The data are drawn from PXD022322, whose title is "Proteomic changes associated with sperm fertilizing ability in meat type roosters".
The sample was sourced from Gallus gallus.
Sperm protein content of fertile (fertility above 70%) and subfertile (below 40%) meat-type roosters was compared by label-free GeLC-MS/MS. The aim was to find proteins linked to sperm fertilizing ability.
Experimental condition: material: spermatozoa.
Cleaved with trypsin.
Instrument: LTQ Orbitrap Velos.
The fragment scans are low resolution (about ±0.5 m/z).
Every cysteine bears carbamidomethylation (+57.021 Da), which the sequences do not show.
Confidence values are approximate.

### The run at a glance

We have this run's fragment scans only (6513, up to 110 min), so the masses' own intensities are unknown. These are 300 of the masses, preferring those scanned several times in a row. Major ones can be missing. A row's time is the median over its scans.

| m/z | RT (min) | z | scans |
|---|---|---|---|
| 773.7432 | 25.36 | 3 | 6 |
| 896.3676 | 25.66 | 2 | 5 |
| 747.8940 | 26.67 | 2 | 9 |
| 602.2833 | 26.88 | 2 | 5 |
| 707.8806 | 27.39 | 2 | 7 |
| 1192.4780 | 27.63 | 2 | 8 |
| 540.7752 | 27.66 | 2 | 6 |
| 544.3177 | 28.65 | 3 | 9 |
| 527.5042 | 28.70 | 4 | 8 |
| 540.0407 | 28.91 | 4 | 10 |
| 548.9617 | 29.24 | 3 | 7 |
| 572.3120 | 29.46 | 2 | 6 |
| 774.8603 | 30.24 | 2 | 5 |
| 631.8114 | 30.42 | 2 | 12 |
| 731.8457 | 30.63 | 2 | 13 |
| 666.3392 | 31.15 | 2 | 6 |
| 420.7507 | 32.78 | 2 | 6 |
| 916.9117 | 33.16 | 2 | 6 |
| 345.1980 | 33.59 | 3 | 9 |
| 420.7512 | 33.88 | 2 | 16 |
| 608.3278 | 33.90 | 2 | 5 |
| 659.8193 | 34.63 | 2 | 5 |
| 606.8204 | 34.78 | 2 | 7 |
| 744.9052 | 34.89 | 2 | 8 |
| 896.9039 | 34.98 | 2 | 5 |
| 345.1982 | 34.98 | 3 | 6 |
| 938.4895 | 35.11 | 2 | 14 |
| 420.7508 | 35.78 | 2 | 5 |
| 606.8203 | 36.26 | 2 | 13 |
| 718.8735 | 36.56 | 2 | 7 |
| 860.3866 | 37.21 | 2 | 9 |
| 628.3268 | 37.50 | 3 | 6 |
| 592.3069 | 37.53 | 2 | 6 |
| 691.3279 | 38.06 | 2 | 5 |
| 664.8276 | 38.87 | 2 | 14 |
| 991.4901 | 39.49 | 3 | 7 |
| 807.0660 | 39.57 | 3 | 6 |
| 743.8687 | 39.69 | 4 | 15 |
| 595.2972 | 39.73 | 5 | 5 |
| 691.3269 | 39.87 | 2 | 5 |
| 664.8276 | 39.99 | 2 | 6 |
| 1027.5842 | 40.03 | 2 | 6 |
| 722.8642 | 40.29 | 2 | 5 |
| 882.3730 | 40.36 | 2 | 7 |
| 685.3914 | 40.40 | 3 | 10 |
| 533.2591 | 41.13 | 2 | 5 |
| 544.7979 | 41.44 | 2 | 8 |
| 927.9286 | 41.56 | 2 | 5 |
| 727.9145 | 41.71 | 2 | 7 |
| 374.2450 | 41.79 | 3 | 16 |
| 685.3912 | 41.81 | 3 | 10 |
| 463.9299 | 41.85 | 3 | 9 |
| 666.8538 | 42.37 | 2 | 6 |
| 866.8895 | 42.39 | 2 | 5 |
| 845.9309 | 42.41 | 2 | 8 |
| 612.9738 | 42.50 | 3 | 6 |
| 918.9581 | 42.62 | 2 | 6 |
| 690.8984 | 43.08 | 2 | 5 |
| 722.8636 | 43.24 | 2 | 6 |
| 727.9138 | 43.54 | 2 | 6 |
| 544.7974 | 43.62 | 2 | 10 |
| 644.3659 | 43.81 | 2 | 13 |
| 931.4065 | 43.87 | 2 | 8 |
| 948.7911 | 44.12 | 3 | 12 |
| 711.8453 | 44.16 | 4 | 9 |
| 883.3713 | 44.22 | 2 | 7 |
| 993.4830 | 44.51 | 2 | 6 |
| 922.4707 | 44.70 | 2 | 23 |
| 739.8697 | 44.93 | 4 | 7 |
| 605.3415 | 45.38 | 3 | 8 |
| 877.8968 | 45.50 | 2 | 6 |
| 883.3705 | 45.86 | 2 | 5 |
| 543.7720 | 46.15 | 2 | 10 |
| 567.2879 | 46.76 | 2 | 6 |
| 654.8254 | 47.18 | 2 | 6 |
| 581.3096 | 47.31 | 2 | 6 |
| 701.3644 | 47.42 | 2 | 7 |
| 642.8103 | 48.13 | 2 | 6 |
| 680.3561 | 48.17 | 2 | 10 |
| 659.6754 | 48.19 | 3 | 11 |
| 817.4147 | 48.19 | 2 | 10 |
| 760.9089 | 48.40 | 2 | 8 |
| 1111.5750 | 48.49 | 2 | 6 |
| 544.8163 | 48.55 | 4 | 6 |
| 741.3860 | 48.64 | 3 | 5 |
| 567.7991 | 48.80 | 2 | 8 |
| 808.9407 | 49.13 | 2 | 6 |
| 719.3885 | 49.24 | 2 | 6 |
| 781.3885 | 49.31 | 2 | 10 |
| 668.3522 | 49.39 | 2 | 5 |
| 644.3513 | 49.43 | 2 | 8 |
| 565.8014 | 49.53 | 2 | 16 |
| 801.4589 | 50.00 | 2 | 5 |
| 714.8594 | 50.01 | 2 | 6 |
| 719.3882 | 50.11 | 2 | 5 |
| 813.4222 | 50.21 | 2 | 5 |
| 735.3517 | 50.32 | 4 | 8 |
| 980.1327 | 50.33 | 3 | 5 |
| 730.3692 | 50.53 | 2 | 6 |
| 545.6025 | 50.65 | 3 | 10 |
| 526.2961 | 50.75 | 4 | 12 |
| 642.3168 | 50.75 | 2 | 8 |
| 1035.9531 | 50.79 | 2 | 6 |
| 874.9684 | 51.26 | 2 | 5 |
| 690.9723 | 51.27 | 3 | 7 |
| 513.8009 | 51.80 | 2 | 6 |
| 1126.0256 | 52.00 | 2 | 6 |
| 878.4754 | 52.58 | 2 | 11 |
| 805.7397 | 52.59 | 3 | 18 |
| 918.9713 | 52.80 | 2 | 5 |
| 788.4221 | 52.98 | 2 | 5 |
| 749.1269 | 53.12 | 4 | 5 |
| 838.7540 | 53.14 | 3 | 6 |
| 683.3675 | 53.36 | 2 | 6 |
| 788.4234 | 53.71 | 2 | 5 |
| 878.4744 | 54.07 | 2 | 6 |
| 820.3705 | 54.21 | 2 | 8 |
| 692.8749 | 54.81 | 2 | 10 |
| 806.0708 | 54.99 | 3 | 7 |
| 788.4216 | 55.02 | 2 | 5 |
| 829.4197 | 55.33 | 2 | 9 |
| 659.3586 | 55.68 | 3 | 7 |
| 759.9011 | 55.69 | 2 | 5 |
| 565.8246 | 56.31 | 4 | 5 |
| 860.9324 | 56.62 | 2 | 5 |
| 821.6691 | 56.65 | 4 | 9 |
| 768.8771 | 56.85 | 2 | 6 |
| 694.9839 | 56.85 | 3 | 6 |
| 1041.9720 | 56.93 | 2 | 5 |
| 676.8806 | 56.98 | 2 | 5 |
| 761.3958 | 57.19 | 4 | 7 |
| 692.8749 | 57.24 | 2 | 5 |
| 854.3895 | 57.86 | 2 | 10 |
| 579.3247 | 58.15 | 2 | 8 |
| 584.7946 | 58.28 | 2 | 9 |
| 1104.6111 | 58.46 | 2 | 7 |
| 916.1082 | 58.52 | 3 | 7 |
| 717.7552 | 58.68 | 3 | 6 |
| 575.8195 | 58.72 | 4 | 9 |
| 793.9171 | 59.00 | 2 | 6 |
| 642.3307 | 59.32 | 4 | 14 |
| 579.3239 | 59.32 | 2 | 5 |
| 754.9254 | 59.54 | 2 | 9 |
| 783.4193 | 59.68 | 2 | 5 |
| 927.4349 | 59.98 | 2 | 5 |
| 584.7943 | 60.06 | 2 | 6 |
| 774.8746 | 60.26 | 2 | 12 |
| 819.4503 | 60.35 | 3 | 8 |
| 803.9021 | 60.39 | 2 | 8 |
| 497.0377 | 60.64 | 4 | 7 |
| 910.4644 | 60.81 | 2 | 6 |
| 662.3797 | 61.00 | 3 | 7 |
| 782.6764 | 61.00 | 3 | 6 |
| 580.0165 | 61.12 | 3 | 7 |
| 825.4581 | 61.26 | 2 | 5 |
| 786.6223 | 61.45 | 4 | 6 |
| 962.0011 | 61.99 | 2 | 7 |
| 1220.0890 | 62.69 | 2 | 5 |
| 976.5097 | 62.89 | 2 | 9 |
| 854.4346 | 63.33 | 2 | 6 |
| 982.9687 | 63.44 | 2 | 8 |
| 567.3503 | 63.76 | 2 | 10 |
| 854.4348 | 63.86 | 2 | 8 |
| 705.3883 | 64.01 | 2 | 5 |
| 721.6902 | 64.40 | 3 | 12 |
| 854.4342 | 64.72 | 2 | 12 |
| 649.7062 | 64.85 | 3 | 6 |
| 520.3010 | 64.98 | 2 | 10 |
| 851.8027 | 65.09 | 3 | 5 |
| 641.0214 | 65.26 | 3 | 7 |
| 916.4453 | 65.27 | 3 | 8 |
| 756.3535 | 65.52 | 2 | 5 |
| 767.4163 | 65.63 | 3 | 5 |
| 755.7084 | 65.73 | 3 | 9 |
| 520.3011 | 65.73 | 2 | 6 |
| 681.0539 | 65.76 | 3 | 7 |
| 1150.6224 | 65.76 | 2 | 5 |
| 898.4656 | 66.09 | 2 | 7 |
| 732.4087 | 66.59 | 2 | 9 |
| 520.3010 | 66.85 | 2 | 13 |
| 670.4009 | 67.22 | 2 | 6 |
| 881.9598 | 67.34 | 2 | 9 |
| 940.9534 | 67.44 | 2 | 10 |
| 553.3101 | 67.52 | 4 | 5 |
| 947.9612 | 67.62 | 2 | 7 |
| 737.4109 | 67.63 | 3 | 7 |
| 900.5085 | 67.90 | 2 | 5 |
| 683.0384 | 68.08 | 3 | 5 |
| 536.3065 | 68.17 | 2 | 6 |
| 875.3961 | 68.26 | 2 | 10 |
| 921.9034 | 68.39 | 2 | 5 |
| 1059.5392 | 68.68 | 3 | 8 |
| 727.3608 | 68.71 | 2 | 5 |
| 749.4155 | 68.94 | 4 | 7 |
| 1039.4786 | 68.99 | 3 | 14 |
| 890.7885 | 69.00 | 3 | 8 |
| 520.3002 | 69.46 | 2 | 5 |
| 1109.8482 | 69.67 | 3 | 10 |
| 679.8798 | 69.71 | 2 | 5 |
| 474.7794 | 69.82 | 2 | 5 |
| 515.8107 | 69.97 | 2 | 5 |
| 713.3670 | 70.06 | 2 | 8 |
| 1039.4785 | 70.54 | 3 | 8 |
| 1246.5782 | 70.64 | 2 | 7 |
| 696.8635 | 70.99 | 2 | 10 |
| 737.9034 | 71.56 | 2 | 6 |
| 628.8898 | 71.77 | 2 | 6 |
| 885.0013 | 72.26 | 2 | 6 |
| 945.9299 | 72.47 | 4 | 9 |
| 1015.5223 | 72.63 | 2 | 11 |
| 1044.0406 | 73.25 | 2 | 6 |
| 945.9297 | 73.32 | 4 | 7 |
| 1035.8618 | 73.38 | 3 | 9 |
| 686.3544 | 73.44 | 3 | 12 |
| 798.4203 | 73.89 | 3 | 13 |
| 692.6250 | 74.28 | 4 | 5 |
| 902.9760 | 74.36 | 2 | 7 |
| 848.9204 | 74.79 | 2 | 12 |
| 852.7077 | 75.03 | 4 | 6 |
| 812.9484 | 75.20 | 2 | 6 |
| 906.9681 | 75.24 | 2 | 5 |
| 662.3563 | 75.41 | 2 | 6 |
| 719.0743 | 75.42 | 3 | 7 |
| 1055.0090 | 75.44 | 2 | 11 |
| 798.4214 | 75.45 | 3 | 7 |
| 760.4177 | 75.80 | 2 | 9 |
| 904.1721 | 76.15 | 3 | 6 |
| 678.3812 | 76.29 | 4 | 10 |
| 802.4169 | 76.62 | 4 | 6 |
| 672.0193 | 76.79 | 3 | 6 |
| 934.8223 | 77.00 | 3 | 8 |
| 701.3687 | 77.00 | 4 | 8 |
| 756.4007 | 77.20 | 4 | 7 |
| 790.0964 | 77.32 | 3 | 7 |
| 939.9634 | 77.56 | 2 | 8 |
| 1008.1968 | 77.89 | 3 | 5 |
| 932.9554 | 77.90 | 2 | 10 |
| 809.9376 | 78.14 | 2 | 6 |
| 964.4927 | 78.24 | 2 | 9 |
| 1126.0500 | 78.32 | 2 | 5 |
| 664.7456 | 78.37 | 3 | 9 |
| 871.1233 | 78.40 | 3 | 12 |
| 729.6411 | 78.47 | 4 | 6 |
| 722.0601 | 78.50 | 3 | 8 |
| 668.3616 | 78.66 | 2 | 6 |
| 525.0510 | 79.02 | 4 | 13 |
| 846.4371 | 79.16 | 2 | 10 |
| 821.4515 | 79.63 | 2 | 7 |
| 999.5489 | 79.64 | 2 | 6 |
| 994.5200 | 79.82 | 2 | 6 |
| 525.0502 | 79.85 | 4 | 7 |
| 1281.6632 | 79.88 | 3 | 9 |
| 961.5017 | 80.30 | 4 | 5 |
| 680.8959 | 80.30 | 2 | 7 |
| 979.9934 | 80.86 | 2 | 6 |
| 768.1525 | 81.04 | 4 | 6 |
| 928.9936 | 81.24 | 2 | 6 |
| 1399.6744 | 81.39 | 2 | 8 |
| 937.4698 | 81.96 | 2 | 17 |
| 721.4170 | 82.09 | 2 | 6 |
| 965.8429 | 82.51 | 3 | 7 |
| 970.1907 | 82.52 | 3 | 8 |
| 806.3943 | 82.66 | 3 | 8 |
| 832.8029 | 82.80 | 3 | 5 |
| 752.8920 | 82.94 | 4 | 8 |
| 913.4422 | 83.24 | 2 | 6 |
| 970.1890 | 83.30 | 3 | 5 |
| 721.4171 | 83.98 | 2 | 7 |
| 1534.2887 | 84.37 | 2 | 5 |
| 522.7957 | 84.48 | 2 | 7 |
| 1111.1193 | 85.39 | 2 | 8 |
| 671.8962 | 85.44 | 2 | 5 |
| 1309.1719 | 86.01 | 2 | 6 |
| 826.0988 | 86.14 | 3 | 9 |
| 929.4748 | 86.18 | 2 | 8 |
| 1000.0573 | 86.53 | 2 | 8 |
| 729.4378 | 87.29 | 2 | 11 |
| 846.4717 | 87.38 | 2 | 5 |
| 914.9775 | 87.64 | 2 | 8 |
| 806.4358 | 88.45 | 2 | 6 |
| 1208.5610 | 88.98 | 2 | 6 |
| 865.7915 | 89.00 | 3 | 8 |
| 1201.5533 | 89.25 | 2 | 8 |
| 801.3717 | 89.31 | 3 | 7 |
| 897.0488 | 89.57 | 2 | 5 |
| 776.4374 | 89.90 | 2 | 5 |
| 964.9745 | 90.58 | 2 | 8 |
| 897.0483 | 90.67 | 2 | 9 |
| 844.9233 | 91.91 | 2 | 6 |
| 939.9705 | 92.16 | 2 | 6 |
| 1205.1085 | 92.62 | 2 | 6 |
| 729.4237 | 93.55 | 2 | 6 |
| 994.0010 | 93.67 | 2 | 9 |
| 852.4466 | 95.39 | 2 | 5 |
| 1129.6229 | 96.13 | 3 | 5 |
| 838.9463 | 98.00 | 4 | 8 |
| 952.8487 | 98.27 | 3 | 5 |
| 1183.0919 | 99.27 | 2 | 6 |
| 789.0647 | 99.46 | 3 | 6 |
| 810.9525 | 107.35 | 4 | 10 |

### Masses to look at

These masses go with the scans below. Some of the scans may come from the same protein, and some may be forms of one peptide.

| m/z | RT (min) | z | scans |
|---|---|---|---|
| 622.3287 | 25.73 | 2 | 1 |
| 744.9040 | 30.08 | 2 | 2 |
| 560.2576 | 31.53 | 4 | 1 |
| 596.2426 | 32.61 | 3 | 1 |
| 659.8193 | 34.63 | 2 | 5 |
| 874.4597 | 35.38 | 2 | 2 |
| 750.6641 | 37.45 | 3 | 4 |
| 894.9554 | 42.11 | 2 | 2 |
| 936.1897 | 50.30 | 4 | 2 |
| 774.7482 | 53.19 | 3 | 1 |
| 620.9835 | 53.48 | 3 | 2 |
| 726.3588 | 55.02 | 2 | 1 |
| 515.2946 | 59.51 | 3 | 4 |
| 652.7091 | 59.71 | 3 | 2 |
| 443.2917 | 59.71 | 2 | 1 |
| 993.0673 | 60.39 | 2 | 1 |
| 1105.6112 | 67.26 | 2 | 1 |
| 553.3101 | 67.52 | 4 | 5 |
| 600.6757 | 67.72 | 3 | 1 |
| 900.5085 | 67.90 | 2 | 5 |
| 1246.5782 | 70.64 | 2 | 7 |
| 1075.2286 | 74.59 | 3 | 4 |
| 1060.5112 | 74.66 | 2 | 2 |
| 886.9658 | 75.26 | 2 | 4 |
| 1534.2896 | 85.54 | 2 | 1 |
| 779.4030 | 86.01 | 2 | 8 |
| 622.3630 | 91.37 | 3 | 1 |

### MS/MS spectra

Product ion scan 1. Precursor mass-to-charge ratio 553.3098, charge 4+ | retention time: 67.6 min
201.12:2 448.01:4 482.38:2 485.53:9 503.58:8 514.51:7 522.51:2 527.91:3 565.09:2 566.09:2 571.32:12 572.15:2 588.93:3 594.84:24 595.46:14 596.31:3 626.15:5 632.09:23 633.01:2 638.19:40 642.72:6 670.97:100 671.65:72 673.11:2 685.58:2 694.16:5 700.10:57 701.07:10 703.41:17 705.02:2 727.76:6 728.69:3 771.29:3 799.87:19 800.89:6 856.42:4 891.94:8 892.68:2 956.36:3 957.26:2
Peaks accounted for: 727.76 y13(2+) | 485.53 y13(3+) | 514.51 y14(3+) +S | 799.87 y15(2+) +G | 571.32 y16(3+) +L | 594.84 y17(3+) +A | 201.12 b2 +LS | 482.38 b5-H2O | 595.46 b6-H2O | 632.09 y18-H2O(3+) or y18-NH3(3+) | 670.97 y12(2+) or b14(2+) | 596.31 b6-H2O isotope
Hits:
- LSVEALGSLGGDLKGKYYALR [0.99]
Protein: Creatine kinase B-type (CKB, P05122)

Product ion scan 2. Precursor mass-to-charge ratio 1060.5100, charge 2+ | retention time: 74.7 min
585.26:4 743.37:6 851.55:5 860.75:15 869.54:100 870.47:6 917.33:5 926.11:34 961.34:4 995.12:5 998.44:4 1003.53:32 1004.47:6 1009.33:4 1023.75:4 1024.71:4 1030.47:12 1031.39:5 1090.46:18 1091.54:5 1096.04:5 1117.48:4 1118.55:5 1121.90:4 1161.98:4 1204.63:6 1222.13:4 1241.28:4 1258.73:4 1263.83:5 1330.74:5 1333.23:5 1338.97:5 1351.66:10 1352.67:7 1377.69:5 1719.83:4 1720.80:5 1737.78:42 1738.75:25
Peaks accounted for: 585.26 y4 | 743.37 y6 +GT | 1003.53 y8 +PY | 1090.46 y9 +S | 1204.63 y10 +N | 1351.66 y11 +F | 1737.78 y14 +PEC | 869.54 y14(2+) | 926.11 y15(2+) +L | 1030.47 b9 | 1117.48 b10 +S | 1377.69 b12 +PY | 1719.83 y14-H2O | 1720.80 y14-NH3 | 1004.47 y8 isotope | 1031.39 b9 isotope | 1091.54 y9 isotope | 1352.67 y11 isotope | 1738.75 y14 isotope
Hits:
- VVALPECFNSPYGTQYFK [0.99]
Protein: omega-amidase (NIT2, A0A8V0XVD3)

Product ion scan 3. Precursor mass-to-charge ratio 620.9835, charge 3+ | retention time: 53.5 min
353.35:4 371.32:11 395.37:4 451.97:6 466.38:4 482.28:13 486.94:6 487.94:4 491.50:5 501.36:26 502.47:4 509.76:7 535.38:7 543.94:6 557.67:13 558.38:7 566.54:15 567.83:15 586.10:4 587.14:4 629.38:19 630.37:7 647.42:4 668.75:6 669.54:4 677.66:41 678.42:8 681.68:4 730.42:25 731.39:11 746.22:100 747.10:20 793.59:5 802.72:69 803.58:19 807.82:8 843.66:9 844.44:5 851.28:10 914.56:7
Peaks accounted for: 395.37 y3 +YGR | 482.28 y4 +S | 629.38 y5 +F | 730.42 y6 +T | 914.56 y8 +AL | 677.66 y11(2+) +RPW | 746.22 y12(2+) +H | 802.72 y13(2+) +L | 851.28 y14(2+) +P | 567.83 y14(3+) | 371.32 b3 +CPL | 509.76 b8(2+) | 566.54 b9(2+) +L | 647.42 b5-NH3 | 630.37 y5 isotope | 731.39 y6 isotope
Hits:
- CPLHRPWALTFSYGR [0.99]
Protein: Fructose-bisphosphate aldolase (ALDOA, A0A8V0X4F7)

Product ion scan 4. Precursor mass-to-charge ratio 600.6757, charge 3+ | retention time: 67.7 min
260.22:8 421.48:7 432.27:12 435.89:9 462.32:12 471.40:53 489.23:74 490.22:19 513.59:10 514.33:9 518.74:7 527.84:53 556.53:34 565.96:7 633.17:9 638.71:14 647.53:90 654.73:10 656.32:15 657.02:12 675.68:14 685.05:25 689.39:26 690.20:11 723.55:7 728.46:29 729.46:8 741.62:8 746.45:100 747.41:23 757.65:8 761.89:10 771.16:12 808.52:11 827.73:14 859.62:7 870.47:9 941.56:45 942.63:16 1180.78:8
Peaks accounted for: 260.22 y2 +LK | 432.27 y4 +GD | 489.23 y5 +G | 689.39 y7 +SL | 746.45 y8 +G | 859.62 y9 +L | 808.52 y16(2+) | 741.62 b7 | 870.47 b8 +E | 435.89 b8(2+) | 941.56 b9 +A | 471.40 b9(2+) | 527.84 b10(2+) +L | 556.53 b11(2+) +G | 656.32 b13(2+) +SL | 685.05 b14(2+) +G | 771.16 b16(2+) +GD | 827.73 b17(2+) +L | 728.46 y8-H2O | 421.48 y9-H2O(2+) | 723.55 b7-H2O | 462.32 b9-H2O(2+) | 518.74 b10-H2O(2+) | 647.53 b13-H2O(2+) | 761.89 b16-H2O(2+) | 490.22 y5 isotope | 690.20 y7 isotope | 729.46 y8-H2O isotope | 747.41 y8 isotope | 942.63 b9 isotope
Hits:
- AIEKLSVEALGSLGGDLK [0.99]
Protein: Creatine kinase B-type (CKB, P05122)

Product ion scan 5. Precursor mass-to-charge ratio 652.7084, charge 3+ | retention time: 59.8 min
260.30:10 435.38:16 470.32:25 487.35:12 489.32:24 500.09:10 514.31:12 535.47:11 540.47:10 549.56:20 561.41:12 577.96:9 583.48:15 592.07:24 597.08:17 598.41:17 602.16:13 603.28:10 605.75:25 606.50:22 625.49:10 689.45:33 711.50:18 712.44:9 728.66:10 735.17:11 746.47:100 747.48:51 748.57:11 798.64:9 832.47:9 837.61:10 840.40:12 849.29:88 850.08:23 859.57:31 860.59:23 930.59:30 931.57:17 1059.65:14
Compared with scan 4, this peptide measures about 156.10 Da heavier. Shared peaks include scan 4's y2, y5, y7, y8 and y9. Moved by the same mass, divided by the ion's charge: scan 4's b9(2+) to 549.56 (b10(2+) here), b16(2+) to 849.29 (b17(2+) here).
Peaks accounted for: 260.30 y2 +LK | 489.32 y5 +GGD | 689.45 y7 +SL | 746.47 y8 +G | 859.57 y9 +L | 930.59 y10 +A | 1059.65 y11 +E | 470.32 b4 | 598.41 b5 +K | 711.50 b6 +L | 798.64 b7 +S | 549.56 b10(2+) +VEA | 849.29 b17(2+) | 540.47 b10-H2O(2+) | 597.08 b11-H2O(2+) | 625.49 b12-H2O(2+) | 712.44 b6 isotope | 747.48 y8 isotope | 931.57 y10 isotope
Hits:
- RAIEKLSVEALGSLGGDLK [0.99]
Protein: Creatine kinase B-type (CKB, P05122)

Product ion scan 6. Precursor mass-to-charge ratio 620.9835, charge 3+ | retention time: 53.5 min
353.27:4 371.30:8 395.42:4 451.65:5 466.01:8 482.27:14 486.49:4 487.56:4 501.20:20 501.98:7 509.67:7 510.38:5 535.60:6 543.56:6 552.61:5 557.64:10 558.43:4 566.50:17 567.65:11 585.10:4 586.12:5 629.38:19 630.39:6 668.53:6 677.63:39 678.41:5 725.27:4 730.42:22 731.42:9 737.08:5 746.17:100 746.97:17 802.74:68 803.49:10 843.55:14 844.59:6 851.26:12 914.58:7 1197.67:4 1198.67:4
Same precursor as scan 3 and at about the same time. Shared peaks include that scan's y4, y5, y6, y8, y11(2+), y12(2+), y13(2+) and y14(2+).
Peaks accounted for: 395.42 y3 +YGR | 482.27 y4 +S | 629.38 y5 +F | 730.42 y6 +T | 843.55 y7 +L | 914.58 y8 +A | 1197.67 y10 +PW | 677.63 y11(2+) +R | 746.17 y12(2+) +H | 802.74 y13(2+) +L | 851.26 y14(2+) +P | 371.30 b3 +CPL | 566.50 b9(2+) | 668.53 y11-H2O(2+) | 737.08 y12-H2O(2+) | 353.27 b3-H2O | 501.20 b8-H2O(2+) or b8-NH3(2+) | 630.39 y5 isotope | 731.42 y6 isotope | 844.59 y7 isotope | 1198.67 y10 isotope
Hits:
- CPLHRPWALTFSYGR [0.99]
Protein: Fructose-bisphosphate aldolase (ALDOA, A0A8V0X4F7)

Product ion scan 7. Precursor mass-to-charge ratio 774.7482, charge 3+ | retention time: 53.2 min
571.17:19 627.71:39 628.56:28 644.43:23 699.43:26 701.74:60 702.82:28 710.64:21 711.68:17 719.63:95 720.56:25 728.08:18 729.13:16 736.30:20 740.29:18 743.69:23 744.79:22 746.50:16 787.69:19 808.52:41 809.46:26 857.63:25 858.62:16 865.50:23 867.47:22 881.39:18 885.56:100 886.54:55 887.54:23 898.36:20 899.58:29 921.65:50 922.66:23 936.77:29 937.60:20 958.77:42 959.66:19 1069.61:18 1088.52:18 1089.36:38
Peaks accounted for: 808.52 y7 | 921.65 y8 +L | 719.63 y13(2+) | 699.43 b5 | 885.56 b7 +SV | 1069.61 b9 +PS | 571.17 b10(2+) +A | 701.74 b12(2+) +NF | 865.50 b15(2+) +LSK | 958.77 b17(2+) +AD | 1088.52 b19(2+) +LF | 867.47 b7-H2O | 627.71 y11(2+) or b11(2+) | 809.46 y7 isotope | 886.54 b7 isotope | 922.66 y8 isotope
Hits:
- IYRHESVPSANFLSKADLFK [0.99]
Protein: Leukocyte surface antigen CD47 (CD47, A0A8V0XHV1)

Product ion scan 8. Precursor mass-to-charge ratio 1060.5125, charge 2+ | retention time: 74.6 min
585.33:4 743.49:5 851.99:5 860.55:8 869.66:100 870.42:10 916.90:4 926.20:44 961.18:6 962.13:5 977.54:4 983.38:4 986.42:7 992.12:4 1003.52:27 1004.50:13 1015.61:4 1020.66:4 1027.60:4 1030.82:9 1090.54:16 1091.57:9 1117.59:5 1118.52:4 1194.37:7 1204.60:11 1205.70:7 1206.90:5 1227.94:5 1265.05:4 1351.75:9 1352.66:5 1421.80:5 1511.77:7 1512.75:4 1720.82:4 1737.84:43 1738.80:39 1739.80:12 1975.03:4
Same precursor as scan 2 and at about the same time. Recurring here: that scan's y6, y8, y9, y10, y11, y14, y14(2+) and y15(2+).
Peaks accounted for: 585.33 y4 | 743.49 y6 +GT | 1003.52 y8 +PY | 1090.54 y9 +S | 1204.60 y10 +N | 1351.75 y11 +F | 1511.77 y12 +C | 1737.84 y14 +PE | 869.66 y14(2+) | 926.20 y15(2+) +L | 1117.59 b10 | 1720.82 y14-NH3 | 860.55 y14-H2O(2+) | 1004.50 y8 isotope | 1091.57 y9 isotope | 1118.52 b10 isotope | 1205.70 y10 isotope | 1352.66 y11 isotope | 1512.75 y12 isotope | 1738.80 y14 isotope
Hits:
- VVALPECFNSPYGTQYFK [0.99]
Protein: omega-amidase (NIT2, A0A8V0XVD3)

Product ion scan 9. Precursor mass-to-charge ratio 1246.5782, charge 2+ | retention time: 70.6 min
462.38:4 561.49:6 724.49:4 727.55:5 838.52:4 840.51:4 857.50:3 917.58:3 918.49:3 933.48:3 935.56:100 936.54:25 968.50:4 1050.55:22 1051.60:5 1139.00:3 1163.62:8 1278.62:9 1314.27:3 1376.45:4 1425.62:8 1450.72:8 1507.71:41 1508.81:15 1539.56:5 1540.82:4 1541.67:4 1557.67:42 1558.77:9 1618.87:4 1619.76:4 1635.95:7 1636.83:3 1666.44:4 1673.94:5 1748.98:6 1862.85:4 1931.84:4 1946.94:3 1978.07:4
Peaks accounted for: 462.38 y4 | 561.49 y5 +V | 724.49 y6 +Y | 838.52 y7 +N | 935.56 y8 +P | 1050.55 y9 +D | 1163.62 y10 +L | 1278.62 y11 +D | 1450.72 y13 +GD | 1507.71 y14 +G | 1635.95 y15 +Q | 1748.98 y16 +L | 1862.85 y17 +N | 1978.07 y18 +D | 857.50 b8 | 1557.67 b15 | 1931.84 b18 +PNY | 917.58 y8-H2O | 1618.87 y15-NH3 | 840.51 b8-NH3 | 968.50 b9-NH3 | 1425.62 b14-NH3 | 1539.56 b15-H2O | 1540.82 b15-NH3 | 936.54 y8 isotope | 1051.60 y9 isotope | 1508.81 y14 isotope | 1541.67 b15-NH3 isotope | 1558.77 b15 isotope | 1619.76 y15-NH3 isotope
Hits:
- TDLNADNLQGGDDLDPNYVLSSR [0.99]
Protein: Creatine kinase B-type (CKB, P05122)

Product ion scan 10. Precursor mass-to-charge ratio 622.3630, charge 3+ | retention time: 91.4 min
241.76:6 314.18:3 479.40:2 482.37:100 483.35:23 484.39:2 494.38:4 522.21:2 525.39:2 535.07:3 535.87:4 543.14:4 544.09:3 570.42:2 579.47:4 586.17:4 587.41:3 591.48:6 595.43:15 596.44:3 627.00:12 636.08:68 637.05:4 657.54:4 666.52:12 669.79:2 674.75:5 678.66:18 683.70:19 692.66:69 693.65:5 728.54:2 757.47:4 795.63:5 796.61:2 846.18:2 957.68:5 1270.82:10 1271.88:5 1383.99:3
Peaks accounted for: 482.37 y4 | 241.76 y4(2+) | 595.43 y5 +I | 666.52 y6 +A | 795.63 y7 +E | 757.47 b7 | 957.68 b9 +SI | 479.40 b9(2+) | 535.87 b10(2+) +L | 1270.82 b12 +EA | 636.08 b12(2+) | 1383.99 b13 +I | 692.66 b13(2+) | 846.18 b16(2+) +PPI | 525.39 b5-H2O | 591.48 b11-H2O(2+) | 627.00 b12-H2O(2+) | 683.70 b13-H2O(2+) | 483.35 y4 isotope | 796.61 y7 isotope | 1271.88 b12 isotope
Hits:
- ADLDKLTSILEAIPPIR [0.99]
Protein: GMP reductase (GMPR2, A0A8V0Y9T2)

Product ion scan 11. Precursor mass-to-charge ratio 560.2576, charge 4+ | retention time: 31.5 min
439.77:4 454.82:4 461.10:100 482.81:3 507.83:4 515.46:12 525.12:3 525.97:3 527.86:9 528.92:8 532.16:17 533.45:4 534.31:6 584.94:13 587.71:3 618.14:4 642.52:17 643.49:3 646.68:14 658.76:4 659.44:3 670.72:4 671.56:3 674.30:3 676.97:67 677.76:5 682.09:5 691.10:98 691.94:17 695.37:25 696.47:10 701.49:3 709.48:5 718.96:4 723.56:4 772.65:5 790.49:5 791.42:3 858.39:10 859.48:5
Peaks accounted for: 584.94 y10(2+) | 642.52 y11(2+) +D | 691.10 y12(2+) +P | 461.10 y12(3+) | 515.46 y13(3+) +Y | 676.97 y17(3+) | 695.37 b6 | 858.39 b7 +Y | 696.47 b6 isotope | 859.48 b7 isotope
Hits:
- LPPEEEYPDLSTHNNHM[Oxidation]AK [0.90]
Protein: a variant or close relative of Creatine kinase B-type (CKB, P05122)

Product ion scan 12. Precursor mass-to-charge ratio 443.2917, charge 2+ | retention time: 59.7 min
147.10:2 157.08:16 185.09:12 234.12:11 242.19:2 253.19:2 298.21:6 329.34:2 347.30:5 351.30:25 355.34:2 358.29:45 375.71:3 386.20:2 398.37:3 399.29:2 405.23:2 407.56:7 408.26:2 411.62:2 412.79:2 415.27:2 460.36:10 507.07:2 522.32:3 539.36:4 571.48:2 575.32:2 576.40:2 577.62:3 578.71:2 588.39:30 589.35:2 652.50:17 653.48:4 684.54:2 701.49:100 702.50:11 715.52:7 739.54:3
Peaks accounted for: 147.10 y1 +K | 234.12 y2 +S | 347.30 y3 +L | 460.36 y4 +I | 588.39 y5 +Q | 701.49 y6 +L | 351.30 y6(2+) | 185.09 b2 +AL | 298.21 b3 +L | 539.36 b5 +QI | 652.50 b6 +L | 739.54 b7 +S | 684.54 y6-NH3 | 408.26 b4-H2O | 522.32 b5-NH3 | 157.08 a2 | 398.37 a4 | 589.35 y5 isotope | 653.48 b6 isotope | 702.50 y6 isotope
Hits:
- ALLQILSK [0.99]
Protein: Zona pellucida-binding protein 1 (ZPBP1, Q6Q2W4)

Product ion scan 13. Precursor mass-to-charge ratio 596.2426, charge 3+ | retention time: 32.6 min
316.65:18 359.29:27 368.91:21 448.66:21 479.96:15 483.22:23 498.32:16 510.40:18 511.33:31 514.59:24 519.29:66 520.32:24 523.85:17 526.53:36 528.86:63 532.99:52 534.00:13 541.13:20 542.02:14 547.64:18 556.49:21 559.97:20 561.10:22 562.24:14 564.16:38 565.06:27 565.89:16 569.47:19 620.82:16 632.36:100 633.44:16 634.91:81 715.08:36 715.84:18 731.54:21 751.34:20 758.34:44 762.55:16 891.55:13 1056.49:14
Peaks accounted for: 359.29 y3 +SPR | 519.29 y4 +C | 632.36 y5 +I | 731.54 y6 +V | 891.55 y7 +C | 526.53 y8(2+) +C | 510.40 b4 | 368.91 b6(2+) +PE | 448.66 b7(2+) +C | 1056.49 b8 +C | 528.86 b8(2+) | 634.91 b10(2+) +VI | 715.08 b11(2+) +C | 758.34 b12(2+) +S | 569.47 b9-H2O(2+) | 520.32 y4 isotope | 633.44 y5 isotope
Hits:
- HPDCPECCVICSPR [0.99]
Protein: Zona pellucida-binding protein 1 (ZPBP1, Q6Q2W4)

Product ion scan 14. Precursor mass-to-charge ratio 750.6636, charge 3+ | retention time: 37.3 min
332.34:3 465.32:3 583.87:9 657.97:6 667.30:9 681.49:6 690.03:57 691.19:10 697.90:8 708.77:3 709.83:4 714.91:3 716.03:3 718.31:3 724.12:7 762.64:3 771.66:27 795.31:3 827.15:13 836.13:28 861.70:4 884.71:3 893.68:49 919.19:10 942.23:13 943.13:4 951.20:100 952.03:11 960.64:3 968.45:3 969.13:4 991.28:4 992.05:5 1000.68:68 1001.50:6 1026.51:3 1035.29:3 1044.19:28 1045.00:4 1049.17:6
Peaks accounted for: 583.87 y10(2+) | 690.03 y12(2+) +PD | 771.66 y13(2+) +Y | 836.13 y14(2+) +E | 893.68 y15(2+) +D | 951.20 y16(2+) +D | 1000.68 y17(2+) +V | 667.30 y17(3+) | 1044.19 y18(2+) +S | 465.32 b4 | 827.15 y14-H2O(2+) | 942.23 y16-H2O(2+) or y16-NH3(2+)
Hits:
- YSVDDEYPDLSVHNNHM[Oxidation]AK [0.99]
Protein: Creatine kinase B-type (CKB, P05122)

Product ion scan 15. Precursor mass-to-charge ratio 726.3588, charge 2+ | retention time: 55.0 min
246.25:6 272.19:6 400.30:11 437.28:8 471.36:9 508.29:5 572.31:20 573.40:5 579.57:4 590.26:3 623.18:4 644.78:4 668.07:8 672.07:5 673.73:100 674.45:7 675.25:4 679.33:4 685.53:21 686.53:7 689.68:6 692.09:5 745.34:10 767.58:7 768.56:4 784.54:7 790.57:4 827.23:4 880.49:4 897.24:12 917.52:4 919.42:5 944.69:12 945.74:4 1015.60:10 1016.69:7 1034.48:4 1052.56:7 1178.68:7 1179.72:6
Peaks accounted for: 272.19 y2 +PR | 400.30 y3 +Q | 471.36 y4 +A | 572.31 y5 +T | 685.53 y6 +L | 784.54 y7 +V | 944.69 y8 +C | 1015.60 y9 +A | 1178.68 y10 +Y | 437.28 b3 +CLY | 508.29 b4 +A | 880.49 b7 +CVL | 1052.56 b9 +TA | 1034.48 b9-H2O | 246.25 a2 | 573.40 y5 isotope | 686.53 y6 isotope | 945.74 y8 isotope | 1016.69 y9 isotope | 1179.72 y10 isotope
Hits:
- CLYACVLTAQPR [0.99]
Protein: Elongation factor 2 (EEF2, Q90705)

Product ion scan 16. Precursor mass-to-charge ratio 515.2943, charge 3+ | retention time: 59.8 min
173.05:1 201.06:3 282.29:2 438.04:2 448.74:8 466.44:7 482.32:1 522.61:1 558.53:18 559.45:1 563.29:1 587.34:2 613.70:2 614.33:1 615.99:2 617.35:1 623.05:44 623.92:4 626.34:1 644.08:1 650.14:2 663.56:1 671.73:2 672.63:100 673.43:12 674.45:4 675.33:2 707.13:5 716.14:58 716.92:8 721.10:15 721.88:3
Peaks accounted for: 466.44 y10(2+) | 558.53 y12(2+) +AL | 623.05 y13(2+) +E | 672.63 y14(2+) +V | 448.74 y14(3+) | 716.14 y15(2+) +S | 201.06 b2 +LS | 707.13 y15-H2O(2+)
Hits:
- LSVEALGSLGGDLKGK [0.99]
Protein: Creatine kinase B-type (CKB, P05122)

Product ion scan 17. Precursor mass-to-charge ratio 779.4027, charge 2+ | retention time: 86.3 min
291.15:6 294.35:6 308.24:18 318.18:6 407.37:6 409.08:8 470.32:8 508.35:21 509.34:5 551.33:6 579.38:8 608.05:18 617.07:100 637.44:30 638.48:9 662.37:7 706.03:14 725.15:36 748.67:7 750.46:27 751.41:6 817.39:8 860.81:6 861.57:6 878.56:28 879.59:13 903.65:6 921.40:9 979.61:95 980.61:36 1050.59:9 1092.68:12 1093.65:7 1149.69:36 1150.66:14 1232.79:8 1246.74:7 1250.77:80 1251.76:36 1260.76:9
Peaks accounted for: 294.35 y2 +FK | 407.37 y3 +L | 508.35 y4 +T | 637.44 y5 +E | 750.46 y6 +I | 878.56 y7 +Q | 979.61 y8 +T | 1092.68 y9 +L | 1149.69 y10 +G | 1250.77 y11 +T | 706.03 y12(2+) +C | 308.24 b2 +FC | 409.08 b3 +T | 579.38 b5 +GL | 921.40 b8 +TQI | 1050.59 b9 +E | 861.57 y7-NH3 | 1232.79 y11-H2O | 617.07 y11-H2O(2+) | 291.15 b2-NH3 | 662.37 b6-H2O | 1246.74 b11-H2O | 551.33 a5 | 509.34 y4 isotope | 638.48 y5 isotope | 751.41 y6 isotope | 879.59 y7 isotope | 980.61 y8 isotope | 1093.65 y9 isotope | 1150.66 y10 isotope | 1251.76 y11 isotope
Hits:
- FCTGLTQIETLFK [0.99]
Protein: Creatine kinase B-type (CKB, P05122)

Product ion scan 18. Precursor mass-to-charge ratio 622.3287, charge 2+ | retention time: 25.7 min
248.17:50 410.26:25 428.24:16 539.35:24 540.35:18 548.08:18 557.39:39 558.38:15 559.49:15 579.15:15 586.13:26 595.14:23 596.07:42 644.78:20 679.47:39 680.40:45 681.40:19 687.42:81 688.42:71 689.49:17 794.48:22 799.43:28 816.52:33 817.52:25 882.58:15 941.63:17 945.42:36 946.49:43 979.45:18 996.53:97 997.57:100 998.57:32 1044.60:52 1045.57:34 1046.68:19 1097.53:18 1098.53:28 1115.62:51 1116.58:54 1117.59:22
Peaks accounted for: 248.17 y2 +TK | 687.42 y6 | 816.52 y7 +E | 945.42 y8 +E | 1044.60 y9 +V | 1115.62 y10 +A | 428.24 b4 | 557.39 b5 +E | 996.53 b9 | 1097.53 b10 +T | 799.43 y7-NH3 | 1098.53 y10-NH3 | 410.26 b4-H2O | 539.35 b5-H2O | 979.45 b9-NH3 | 558.38 b5 isotope | 1045.57 y9 isotope
Hits:
- KAVEEPLNDTK [0.99]
Protein: Leukocyte surface antigen CD47 (CD47, A0A8V0XHV1)

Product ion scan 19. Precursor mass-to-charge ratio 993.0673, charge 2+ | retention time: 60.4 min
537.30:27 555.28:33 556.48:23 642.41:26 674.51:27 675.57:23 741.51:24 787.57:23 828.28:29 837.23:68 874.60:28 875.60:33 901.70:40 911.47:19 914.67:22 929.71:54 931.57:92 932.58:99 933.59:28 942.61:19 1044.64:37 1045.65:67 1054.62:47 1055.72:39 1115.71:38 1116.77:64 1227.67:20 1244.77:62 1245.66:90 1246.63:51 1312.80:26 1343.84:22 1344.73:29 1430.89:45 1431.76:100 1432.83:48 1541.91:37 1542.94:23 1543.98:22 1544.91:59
Against scan 4, this peptide measures about 185.11 Da heavier. Recurring here: that scan's b7. Moved by the same mass: that scan's y5 to 674.51 (y7 here), y7 to 874.60 (y9 here), y8 to 931.57 (y10 here), y9 to 1044.64 (y11 here).
Peaks accounted for: 674.51 y7 | 787.57 y8 +L | 874.60 y9 +S | 931.57 y10 +G | 1044.64 y11 +L | 1115.71 y12 +A | 1244.77 y13 +E | 1343.84 y14 +V | 1430.89 y15 +S | 555.28 b5 | 642.41 b6 +S | 741.51 b7 +V | 1054.62 b10 +EAL | 1227.67 y13-NH3 | 537.30 b5-H2O | 1055.72 b10 isotope
Hits:
- AIEKLSVEALGSLGGDLKGK [0.99]
Protein: Creatine kinase B-type (CKB, P05122)

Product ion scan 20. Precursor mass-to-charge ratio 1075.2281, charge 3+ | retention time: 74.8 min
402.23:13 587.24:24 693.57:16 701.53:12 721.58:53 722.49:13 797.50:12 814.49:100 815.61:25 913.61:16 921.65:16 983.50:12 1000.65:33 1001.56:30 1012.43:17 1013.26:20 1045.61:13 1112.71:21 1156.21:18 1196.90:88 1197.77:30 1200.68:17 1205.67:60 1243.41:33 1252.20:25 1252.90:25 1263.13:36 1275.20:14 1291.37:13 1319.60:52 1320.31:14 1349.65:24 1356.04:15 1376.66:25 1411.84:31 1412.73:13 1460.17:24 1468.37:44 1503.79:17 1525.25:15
Peaks accounted for: 402.23 y3 +INR | 587.24 y5 +NA | 814.49 y7 +NL | 913.61 y8 +V | 1000.65 y9 +S | 1200.68 y11 +EA | 1252.20 y24(2+) | 721.58 b7 | 1349.65 b13 | 1012.43 b20(2+) | 1112.71 b22(2+) +EA | 1156.21 b23(2+) +S | 1205.67 b24(2+) +V | 1263.13 b25(2+) +N | 1319.60 b26(2+) +L | 1411.84 b28(2+) +NA | 1468.37 b29(2+) +I | 797.50 y7-NH3 | 983.50 y9-NH3 | 1196.90 b24-H2O(2+) | 693.57 a7 | 1376.66 b27(2+) or y27-H2O(2+) | 1525.25 b30(2+) or y30-H2O(2+) | 722.49 b7 isotope | 815.61 y7 isotope
Hits:
- RTVPPAVPGITFLSGGQSEEEASVNLNAINR [0.90]
Protein: Fructose-bisphosphate aldolase (ALDOA, A0A8V0X4F7)

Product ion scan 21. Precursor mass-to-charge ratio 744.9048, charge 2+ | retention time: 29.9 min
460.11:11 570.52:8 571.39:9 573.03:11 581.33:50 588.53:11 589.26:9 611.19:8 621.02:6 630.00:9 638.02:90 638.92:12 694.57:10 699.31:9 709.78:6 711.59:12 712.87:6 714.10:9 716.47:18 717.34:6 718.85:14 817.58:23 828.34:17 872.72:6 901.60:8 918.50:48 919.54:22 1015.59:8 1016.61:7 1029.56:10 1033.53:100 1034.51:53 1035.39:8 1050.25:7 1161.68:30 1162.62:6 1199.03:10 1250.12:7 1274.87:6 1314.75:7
Peaks accounted for: 588.53 y5 | 716.47 y6 +Q | 817.58 y7 +T | 918.50 y8 +T | 1033.53 y9 +D | 1161.68 y10 +K | 581.33 y10(2+) | 1274.87 y11 +L | 638.02 y11(2+) | 694.57 y12(2+) +I | 571.39 b5 | 901.60 b8 +TTQ | 1029.56 b9 +Q | 1314.75 b12 +GLD | 699.31 y6-NH3 | 1015.59 y9-H2O | 460.11 y4 or y8(2+) | 717.34 y6 isotope | 919.54 y8 isotope | 1034.51 y9 isotope | 1162.62 y10 isotope
Hits:
- TILKDTTQQGLDR [0.99]
Protein: Trifunctional enzyme subunit alpha, mitochondrial (HADHA, A0A8V0YB61)

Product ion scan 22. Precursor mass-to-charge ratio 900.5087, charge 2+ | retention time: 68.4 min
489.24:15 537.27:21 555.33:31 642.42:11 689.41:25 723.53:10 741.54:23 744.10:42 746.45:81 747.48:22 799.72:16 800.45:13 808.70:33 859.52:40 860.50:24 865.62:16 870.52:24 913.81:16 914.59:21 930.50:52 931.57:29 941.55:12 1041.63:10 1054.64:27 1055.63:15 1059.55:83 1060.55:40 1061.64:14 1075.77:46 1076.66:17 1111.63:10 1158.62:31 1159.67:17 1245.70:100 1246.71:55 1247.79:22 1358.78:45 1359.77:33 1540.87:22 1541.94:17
Same neutral mass as scan 4, in a different charge state. The peaks in common include scan 4's b7, b8, b9, y5, y7, y8, y9 and y16(2+).
Peaks accounted for: 489.24 y5 | 689.41 y7 +SL | 746.45 y8 +G | 859.52 y9 +L | 930.50 y10 +A | 1059.55 y11 +E | 1158.62 y12 +V | 1245.70 y13 +S | 1358.78 y14 +L | 744.10 y15(2+) +K | 808.70 y16(2+) +E | 555.33 b5 | 642.42 b6 +S | 741.54 b7 +V | 870.52 b8 +E | 941.55 b9 +A | 1054.64 b10 +L | 1111.63 b11 +G | 1540.87 b16 | 1041.63 y11-H2O | 799.72 y16-H2O(2+) | 537.27 b5-H2O | 723.53 b7-H2O | 747.48 y8 isotope | 860.50 y9 isotope | 931.57 y10 isotope | 1055.63 b10 isotope | 1060.55 y11 isotope | 1159.67 y12 isotope | 1246.71 y13 isotope | 1359.77 y14 isotope | 1541.94 b16 isotope
Hits:
- AIEKLSVEALGSLGGDLK [0.99]
Protein: Creatine kinase B-type (CKB, P05122)

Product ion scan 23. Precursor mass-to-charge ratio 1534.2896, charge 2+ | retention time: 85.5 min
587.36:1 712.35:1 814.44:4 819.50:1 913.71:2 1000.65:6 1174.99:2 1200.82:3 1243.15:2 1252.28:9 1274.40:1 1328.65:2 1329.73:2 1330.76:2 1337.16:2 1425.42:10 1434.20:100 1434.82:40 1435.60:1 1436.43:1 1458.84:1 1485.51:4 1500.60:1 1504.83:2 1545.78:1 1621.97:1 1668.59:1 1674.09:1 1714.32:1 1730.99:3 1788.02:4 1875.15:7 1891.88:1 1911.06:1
Relative to scan 20, the neutral mass is about 156.10 Da lighter. Recurring here: scan 20's y8, y9, y11 and y24(2+).
Peaks accounted for: 913.71 y8 | 1000.65 y9 +S | 1200.82 y11 +EA | 1329.73 y12 +E | 1458.84 y13 +E | 1730.99 y16 +GQS | 1788.02 y17 +G | 1875.15 y18 +S | 1252.28 y24(2+) | 1337.16 y26(2+) +AV | 1434.20 y28(2+) +PP | 1243.15 y24-H2O(2+) | 1425.42 y28-H2O(2+) | 1330.76 y12 isotope
Hits:
- TVPPAVPGITFLSGGQSEEEASVNLNAINR [0.99]
Protein: Fructose-bisphosphate aldolase (ALDOA, A0A8V0X4F7)

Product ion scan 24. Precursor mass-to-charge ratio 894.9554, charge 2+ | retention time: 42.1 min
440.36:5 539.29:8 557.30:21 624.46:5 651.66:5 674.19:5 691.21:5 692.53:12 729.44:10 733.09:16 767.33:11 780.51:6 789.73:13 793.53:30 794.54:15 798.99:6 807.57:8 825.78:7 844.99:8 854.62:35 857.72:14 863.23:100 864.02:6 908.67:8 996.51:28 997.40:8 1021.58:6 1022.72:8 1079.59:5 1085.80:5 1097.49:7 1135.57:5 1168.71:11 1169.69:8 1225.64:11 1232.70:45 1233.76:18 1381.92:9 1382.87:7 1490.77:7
Relative to scan 18, this peptide measures about 545.25 Da heavier. Recurring here: that scan's b5, b9 and b10. Shifted by that mass: that scan's y2 to 793.53 (y7 here), y6 to 1232.70 (y11 here), y8 to 1490.77 (y13 here).
Peaks accounted for: 692.53 y6 | 793.53 y7 +T | 908.67 y8 +D | 1022.72 y9 +N | 1135.57 y10 +L | 1232.70 y11 +P | 1490.77 y13 +EE | 557.30 b5 | 767.33 b7 +PL | 996.51 b9 +ND | 1097.49 b10 +T | 1225.64 b11 +K | 1381.92 b13 +GV | 539.29 b5-H2O | 1079.59 b10-H2O | 794.54 y7 isotope | 997.40 b9 isotope | 1233.76 y11 isotope | 1382.87 b13 isotope
Hits:
- KAVEEPLNDTKGVM[Oxidation]LE [0.99]
Protein: Leukocyte surface antigen CD47 (CD47, A0A8V0XHV1)

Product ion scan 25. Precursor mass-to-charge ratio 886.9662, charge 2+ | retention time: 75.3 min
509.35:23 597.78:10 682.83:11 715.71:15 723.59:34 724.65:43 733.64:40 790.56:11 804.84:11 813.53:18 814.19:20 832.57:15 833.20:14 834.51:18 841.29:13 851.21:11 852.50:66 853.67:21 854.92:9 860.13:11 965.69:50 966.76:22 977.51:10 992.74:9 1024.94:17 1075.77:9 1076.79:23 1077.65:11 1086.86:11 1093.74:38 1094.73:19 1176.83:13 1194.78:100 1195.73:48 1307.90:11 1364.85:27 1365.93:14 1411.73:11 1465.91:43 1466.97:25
Compared with scan 17, this peptide measures about 215.13 Da heavier. Moved by the same mass: that scan's y2 to 509.35 (y4 here), y4 to 723.59 (y6 here), y5 to 852.50 (y7 here), y6 to 965.69 (y8 here), y7 to 1093.74 (y9 here).
Peaks accounted for: 509.35 y4 | 723.59 y6 +TL | 852.50 y7 +E | 965.69 y8 +I | 1093.74 y9 +Q | 1194.78 y10 +T | 1307.90 y11 +L | 1364.85 y12 +G | 1465.91 y13 +T | 733.64 y13(2+) | 813.53 y14(2+) +C | 1411.73 b12 | 834.51 y7-H2O | 1075.77 y9-H2O | 1176.83 y10-H2O | 724.65 y13-H2O(2+) | 853.67 y7 isotope | 966.76 y8 isotope | 1094.73 y9 isotope | 1195.73 y10 isotope | 1365.93 y12 isotope | 1466.97 y13 isotope
Hits:
- FCTGLTQIETLFKSK [0.99]
Protein: Creatine kinase B-type (CKB, P05122)

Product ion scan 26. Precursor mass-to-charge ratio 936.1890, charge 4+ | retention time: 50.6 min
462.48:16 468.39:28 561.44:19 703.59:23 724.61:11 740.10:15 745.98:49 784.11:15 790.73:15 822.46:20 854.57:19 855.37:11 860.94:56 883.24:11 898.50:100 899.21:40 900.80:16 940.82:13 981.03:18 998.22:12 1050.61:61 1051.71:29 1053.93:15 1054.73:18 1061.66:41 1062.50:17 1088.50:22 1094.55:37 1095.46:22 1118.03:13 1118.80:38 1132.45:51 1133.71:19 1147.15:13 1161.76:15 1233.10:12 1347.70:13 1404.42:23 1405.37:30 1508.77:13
Against scan 9, the neutral mass is about 1249.59 Da heavier. Shared peaks include scan 9's y4, y5, y6 and y9.
Peaks accounted for: 462.48 y4 | 561.44 y5 +V | 724.61 y6 +Y | 468.39 y8(2+) +PN | 1050.61 y9 +D | 790.73 b14(2+) | 883.24 b16(2+) +NA | 940.82 b17(2+) +D | 1053.93 b19(2+) +NL | 1118.03 b20(2+) +Q | 745.98 b20(3+) | 784.11 b22(3+) +GG | 822.46 b23(3+) +D | 898.50 b25(3+) +DL | 1404.42 b26(2+) +D | 1094.55 b30(3+) or a10 | 1051.71 y9 isotope
Hits:
- HGGYKPTDEHKTDLNADNLQGGDDLDPNYVLSSR [0.90]
Protein: Creatine kinase B-type (CKB, P05122)

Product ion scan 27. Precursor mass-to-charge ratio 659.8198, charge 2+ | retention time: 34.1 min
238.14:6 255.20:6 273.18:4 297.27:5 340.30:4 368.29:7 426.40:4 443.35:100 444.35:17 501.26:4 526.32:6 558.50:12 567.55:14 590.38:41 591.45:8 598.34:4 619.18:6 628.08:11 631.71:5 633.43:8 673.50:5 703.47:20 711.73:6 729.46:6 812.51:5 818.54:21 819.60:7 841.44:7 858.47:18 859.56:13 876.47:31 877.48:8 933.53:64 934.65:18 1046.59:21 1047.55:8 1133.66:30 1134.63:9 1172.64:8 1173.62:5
Peaks accounted for: 443.35 y4 | 590.38 y5 +M[Oxidation] | 703.47 y6 +L | 818.54 y7 +D | 933.53 y8 +D | 1046.59 y9 +I | 1133.66 y10 +S | 567.55 y10(2+) | 273.18 b3 +GQS | 501.26 b5 +ID | 729.46 b7 +DL | 876.47 b8 +M[Oxidation] | 1172.64 b11 +PAQ | 426.40 y4-NH3 | 558.50 y10-H2O(2+) | 255.20 b3-H2O | 368.29 b4-H2O | 598.34 b6-H2O | 858.47 b8-H2O | 444.35 y4 isotope | 591.45 y5 isotope | 819.60 y7 isotope | 859.56 b8-H2O isotope | 877.48 b8 isotope | 934.65 y8 isotope | 1047.55 y9 isotope | 1134.63 y10 isotope | 1173.62 b11 isotope
Hits:
- GQSIDDLM[Oxidation]PAQK [0.99]
Protein: Creatine kinase B-type (CKB, P05122)

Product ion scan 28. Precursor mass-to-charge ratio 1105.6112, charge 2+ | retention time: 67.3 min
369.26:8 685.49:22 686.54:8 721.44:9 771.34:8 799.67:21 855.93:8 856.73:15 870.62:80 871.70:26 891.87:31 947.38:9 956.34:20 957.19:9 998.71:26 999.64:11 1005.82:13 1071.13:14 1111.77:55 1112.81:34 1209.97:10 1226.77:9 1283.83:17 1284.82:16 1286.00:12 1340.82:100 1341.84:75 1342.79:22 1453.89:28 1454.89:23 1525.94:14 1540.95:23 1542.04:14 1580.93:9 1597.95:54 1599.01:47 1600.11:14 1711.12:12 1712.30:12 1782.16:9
Compared with scan 16, this peptide measures about 666.35 Da heavier. Shifted by that mass, divided by the ion's charge: scan 16's y10(2+) to 799.67 (y15(2+) here), y12(2+) to 891.87 (y17(2+) here), y13(2+) to 956.34 (y18(2+) here), y14(2+) to 1005.82 (y19(2+) here).
Peaks accounted for: 685.49 y5 | 998.71 y8 +KGK | 1111.77 y9 +L | 1226.77 y10 +D | 1283.83 y11 +G | 1340.82 y12 +G | 1453.89 y13 +L | 1540.95 y14 +S | 771.34 y14(2+) | 1597.95 y15 +G | 799.67 y15(2+) | 1711.12 y16 +L | 855.93 y16(2+) | 1782.16 y17 +A | 891.87 y17(2+) | 956.34 y18(2+) +E | 1005.82 y19(2+) +V | 1525.94 b16 | 1580.93 y15-NH3 | 870.62 y7 or b9 | 686.54 y5 isotope | 999.64 y8 isotope | 1112.81 y9 isotope | 1284.82 y11 isotope | 1341.84 y12 isotope | 1454.89 y13 isotope | 1542.04 y14 isotope | 1599.01 y15 isotope | 1712.30 y16 isotope
Hits:
- LSVEALGSLGGDLKGKYYALR [0.99]
Protein: Creatine kinase B-type (CKB, P05122)

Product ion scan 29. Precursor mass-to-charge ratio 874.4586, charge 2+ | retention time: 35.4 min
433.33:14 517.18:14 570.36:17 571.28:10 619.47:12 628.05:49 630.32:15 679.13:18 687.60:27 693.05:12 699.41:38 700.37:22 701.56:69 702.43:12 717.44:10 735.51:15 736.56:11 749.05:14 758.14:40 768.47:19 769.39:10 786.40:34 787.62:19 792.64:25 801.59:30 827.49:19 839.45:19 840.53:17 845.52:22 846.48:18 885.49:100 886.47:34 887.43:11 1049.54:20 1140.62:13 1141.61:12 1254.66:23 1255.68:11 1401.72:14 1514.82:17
Against scan 7, the neutral mass is about 574.32 Da lighter. Recurring here: scan 7's b5, b7 and b12(2+). Moved by the same mass, divided by the ion's charge: scan 7's b19(2+) to 801.59 (b14(2+) here).
Peaks accounted for: 1049.54 y10 | 433.33 b3 +IYR | 570.36 b4 +H | 699.41 b5 +E | 786.40 b6 +S | 885.49 b7 +V | 1140.62 b10 +PSA | 1254.66 b11 +N | 628.05 b11(2+) | 1401.72 b12 +F | 701.56 b12(2+) | 1514.82 b13 +L | 758.14 b13(2+) | 801.59 b14(2+) +S | 845.52 y8-H2O | 768.47 b6-H2O | 700.37 b5 isotope | 886.47 b7 isotope | 1141.61 b10 isotope | 1255.68 b11 isotope
Hits:
- IYRHESVPSANFLSK [0.99]
Protein: Leukocyte surface antigen CD47 (CD47, A0A8V0XHV1)

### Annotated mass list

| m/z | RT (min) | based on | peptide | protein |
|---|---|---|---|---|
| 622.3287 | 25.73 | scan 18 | KAVEEPLNDTK | CD47 |
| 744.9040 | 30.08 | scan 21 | TILKDTTQQGLDR | HADHA |
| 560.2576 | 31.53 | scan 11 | LPPEEEYPDLSTHNNHM[Oxidation]AK | a variant or close relative of CKB |
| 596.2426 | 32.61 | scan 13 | HPDCPECCVICSPR | ZPBP1 |
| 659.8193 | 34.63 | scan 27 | GQSIDDLM[Oxidation]PAQK | CKB |
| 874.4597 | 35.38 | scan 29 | IYRHESVPSANFLSK | CD47 |
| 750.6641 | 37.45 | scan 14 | YSVDDEYPDLSVHNNHM[Oxidation]AK | CKB |
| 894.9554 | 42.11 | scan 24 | KAVEEPLNDTKGVM[Oxidation]LE | CD47 |
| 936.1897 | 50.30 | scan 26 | HGGYKPTDEHKTDLNADNLQGGDDLDPNYVLSSR | CKB |
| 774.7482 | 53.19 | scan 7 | IYRHESVPSANFLSKADLFK | CD47 |
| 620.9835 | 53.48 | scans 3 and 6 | CPLHRPWALTFSYGR | ALDOA |
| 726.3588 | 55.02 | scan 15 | CLYACVLTAQPR | EEF2 |
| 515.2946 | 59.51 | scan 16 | LSVEALGSLGGDLKGK | CKB |
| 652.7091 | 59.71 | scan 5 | RAIEKLSVEALGSLGGDLK | CKB |
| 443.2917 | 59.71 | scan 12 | ALLQILSK | ZPBP1 |
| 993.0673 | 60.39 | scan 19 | AIEKLSVEALGSLGGDLKGK | CKB |
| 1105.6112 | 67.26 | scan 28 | LSVEALGSLGGDLKGKYYALR | CKB |
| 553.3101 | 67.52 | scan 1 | LSVEALGSLGGDLKGKYYALR | CKB |
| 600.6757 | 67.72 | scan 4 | AIEKLSVEALGSLGGDLK | CKB |
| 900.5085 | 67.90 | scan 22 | AIEKLSVEALGSLGGDLK | CKB |
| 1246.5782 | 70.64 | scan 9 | TDLNADNLQGGDDLDPNYVLSSR | CKB |
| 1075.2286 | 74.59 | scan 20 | RTVPPAVPGITFLSGGQSEEEASVNLNAINR | ALDOA |
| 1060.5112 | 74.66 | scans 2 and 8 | VVALPECFNSPYGTQYFK | NIT2 |
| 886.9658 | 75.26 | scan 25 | FCTGLTQIETLFKSK | CKB |
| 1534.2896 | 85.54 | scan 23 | TVPPAVPGITFLSGGQSEEEASVNLNAINR | ALDOA |
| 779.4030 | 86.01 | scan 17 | FCTGLTQIETLFK | CKB |
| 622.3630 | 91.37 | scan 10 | ADLDKLTSILEAIPPIR | GMPR2 |

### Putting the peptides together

- Scans 1, 4, 5, 9, 11, 14, 16, 17, 19, 22, 25, 26, 27 and 28: 12 peptides of Creatine kinase B-type (CKB, P05122) or of its close relatives.
- Scans 3, 6, 20 and 23: 3 peptides of Fructose-bisphosphate aldolase (ALDOA, A0A8V0X4F7). These scans cover residues 87-132 of its 192 residues.
- Scans 7, 18, 24 and 29: 4 peptides of Leukocyte surface antigen CD47 (CD47, A0A8V0XHV1). These scans cover residues 75-94 and 317-332 of its 332 residues.
- Scans 12 and 13: 2 peptides of Zona pellucida-binding protein 1 (ZPBP1, Q6Q2W4). These scans cover residues 164-171 and 283-296 of its 320 residues.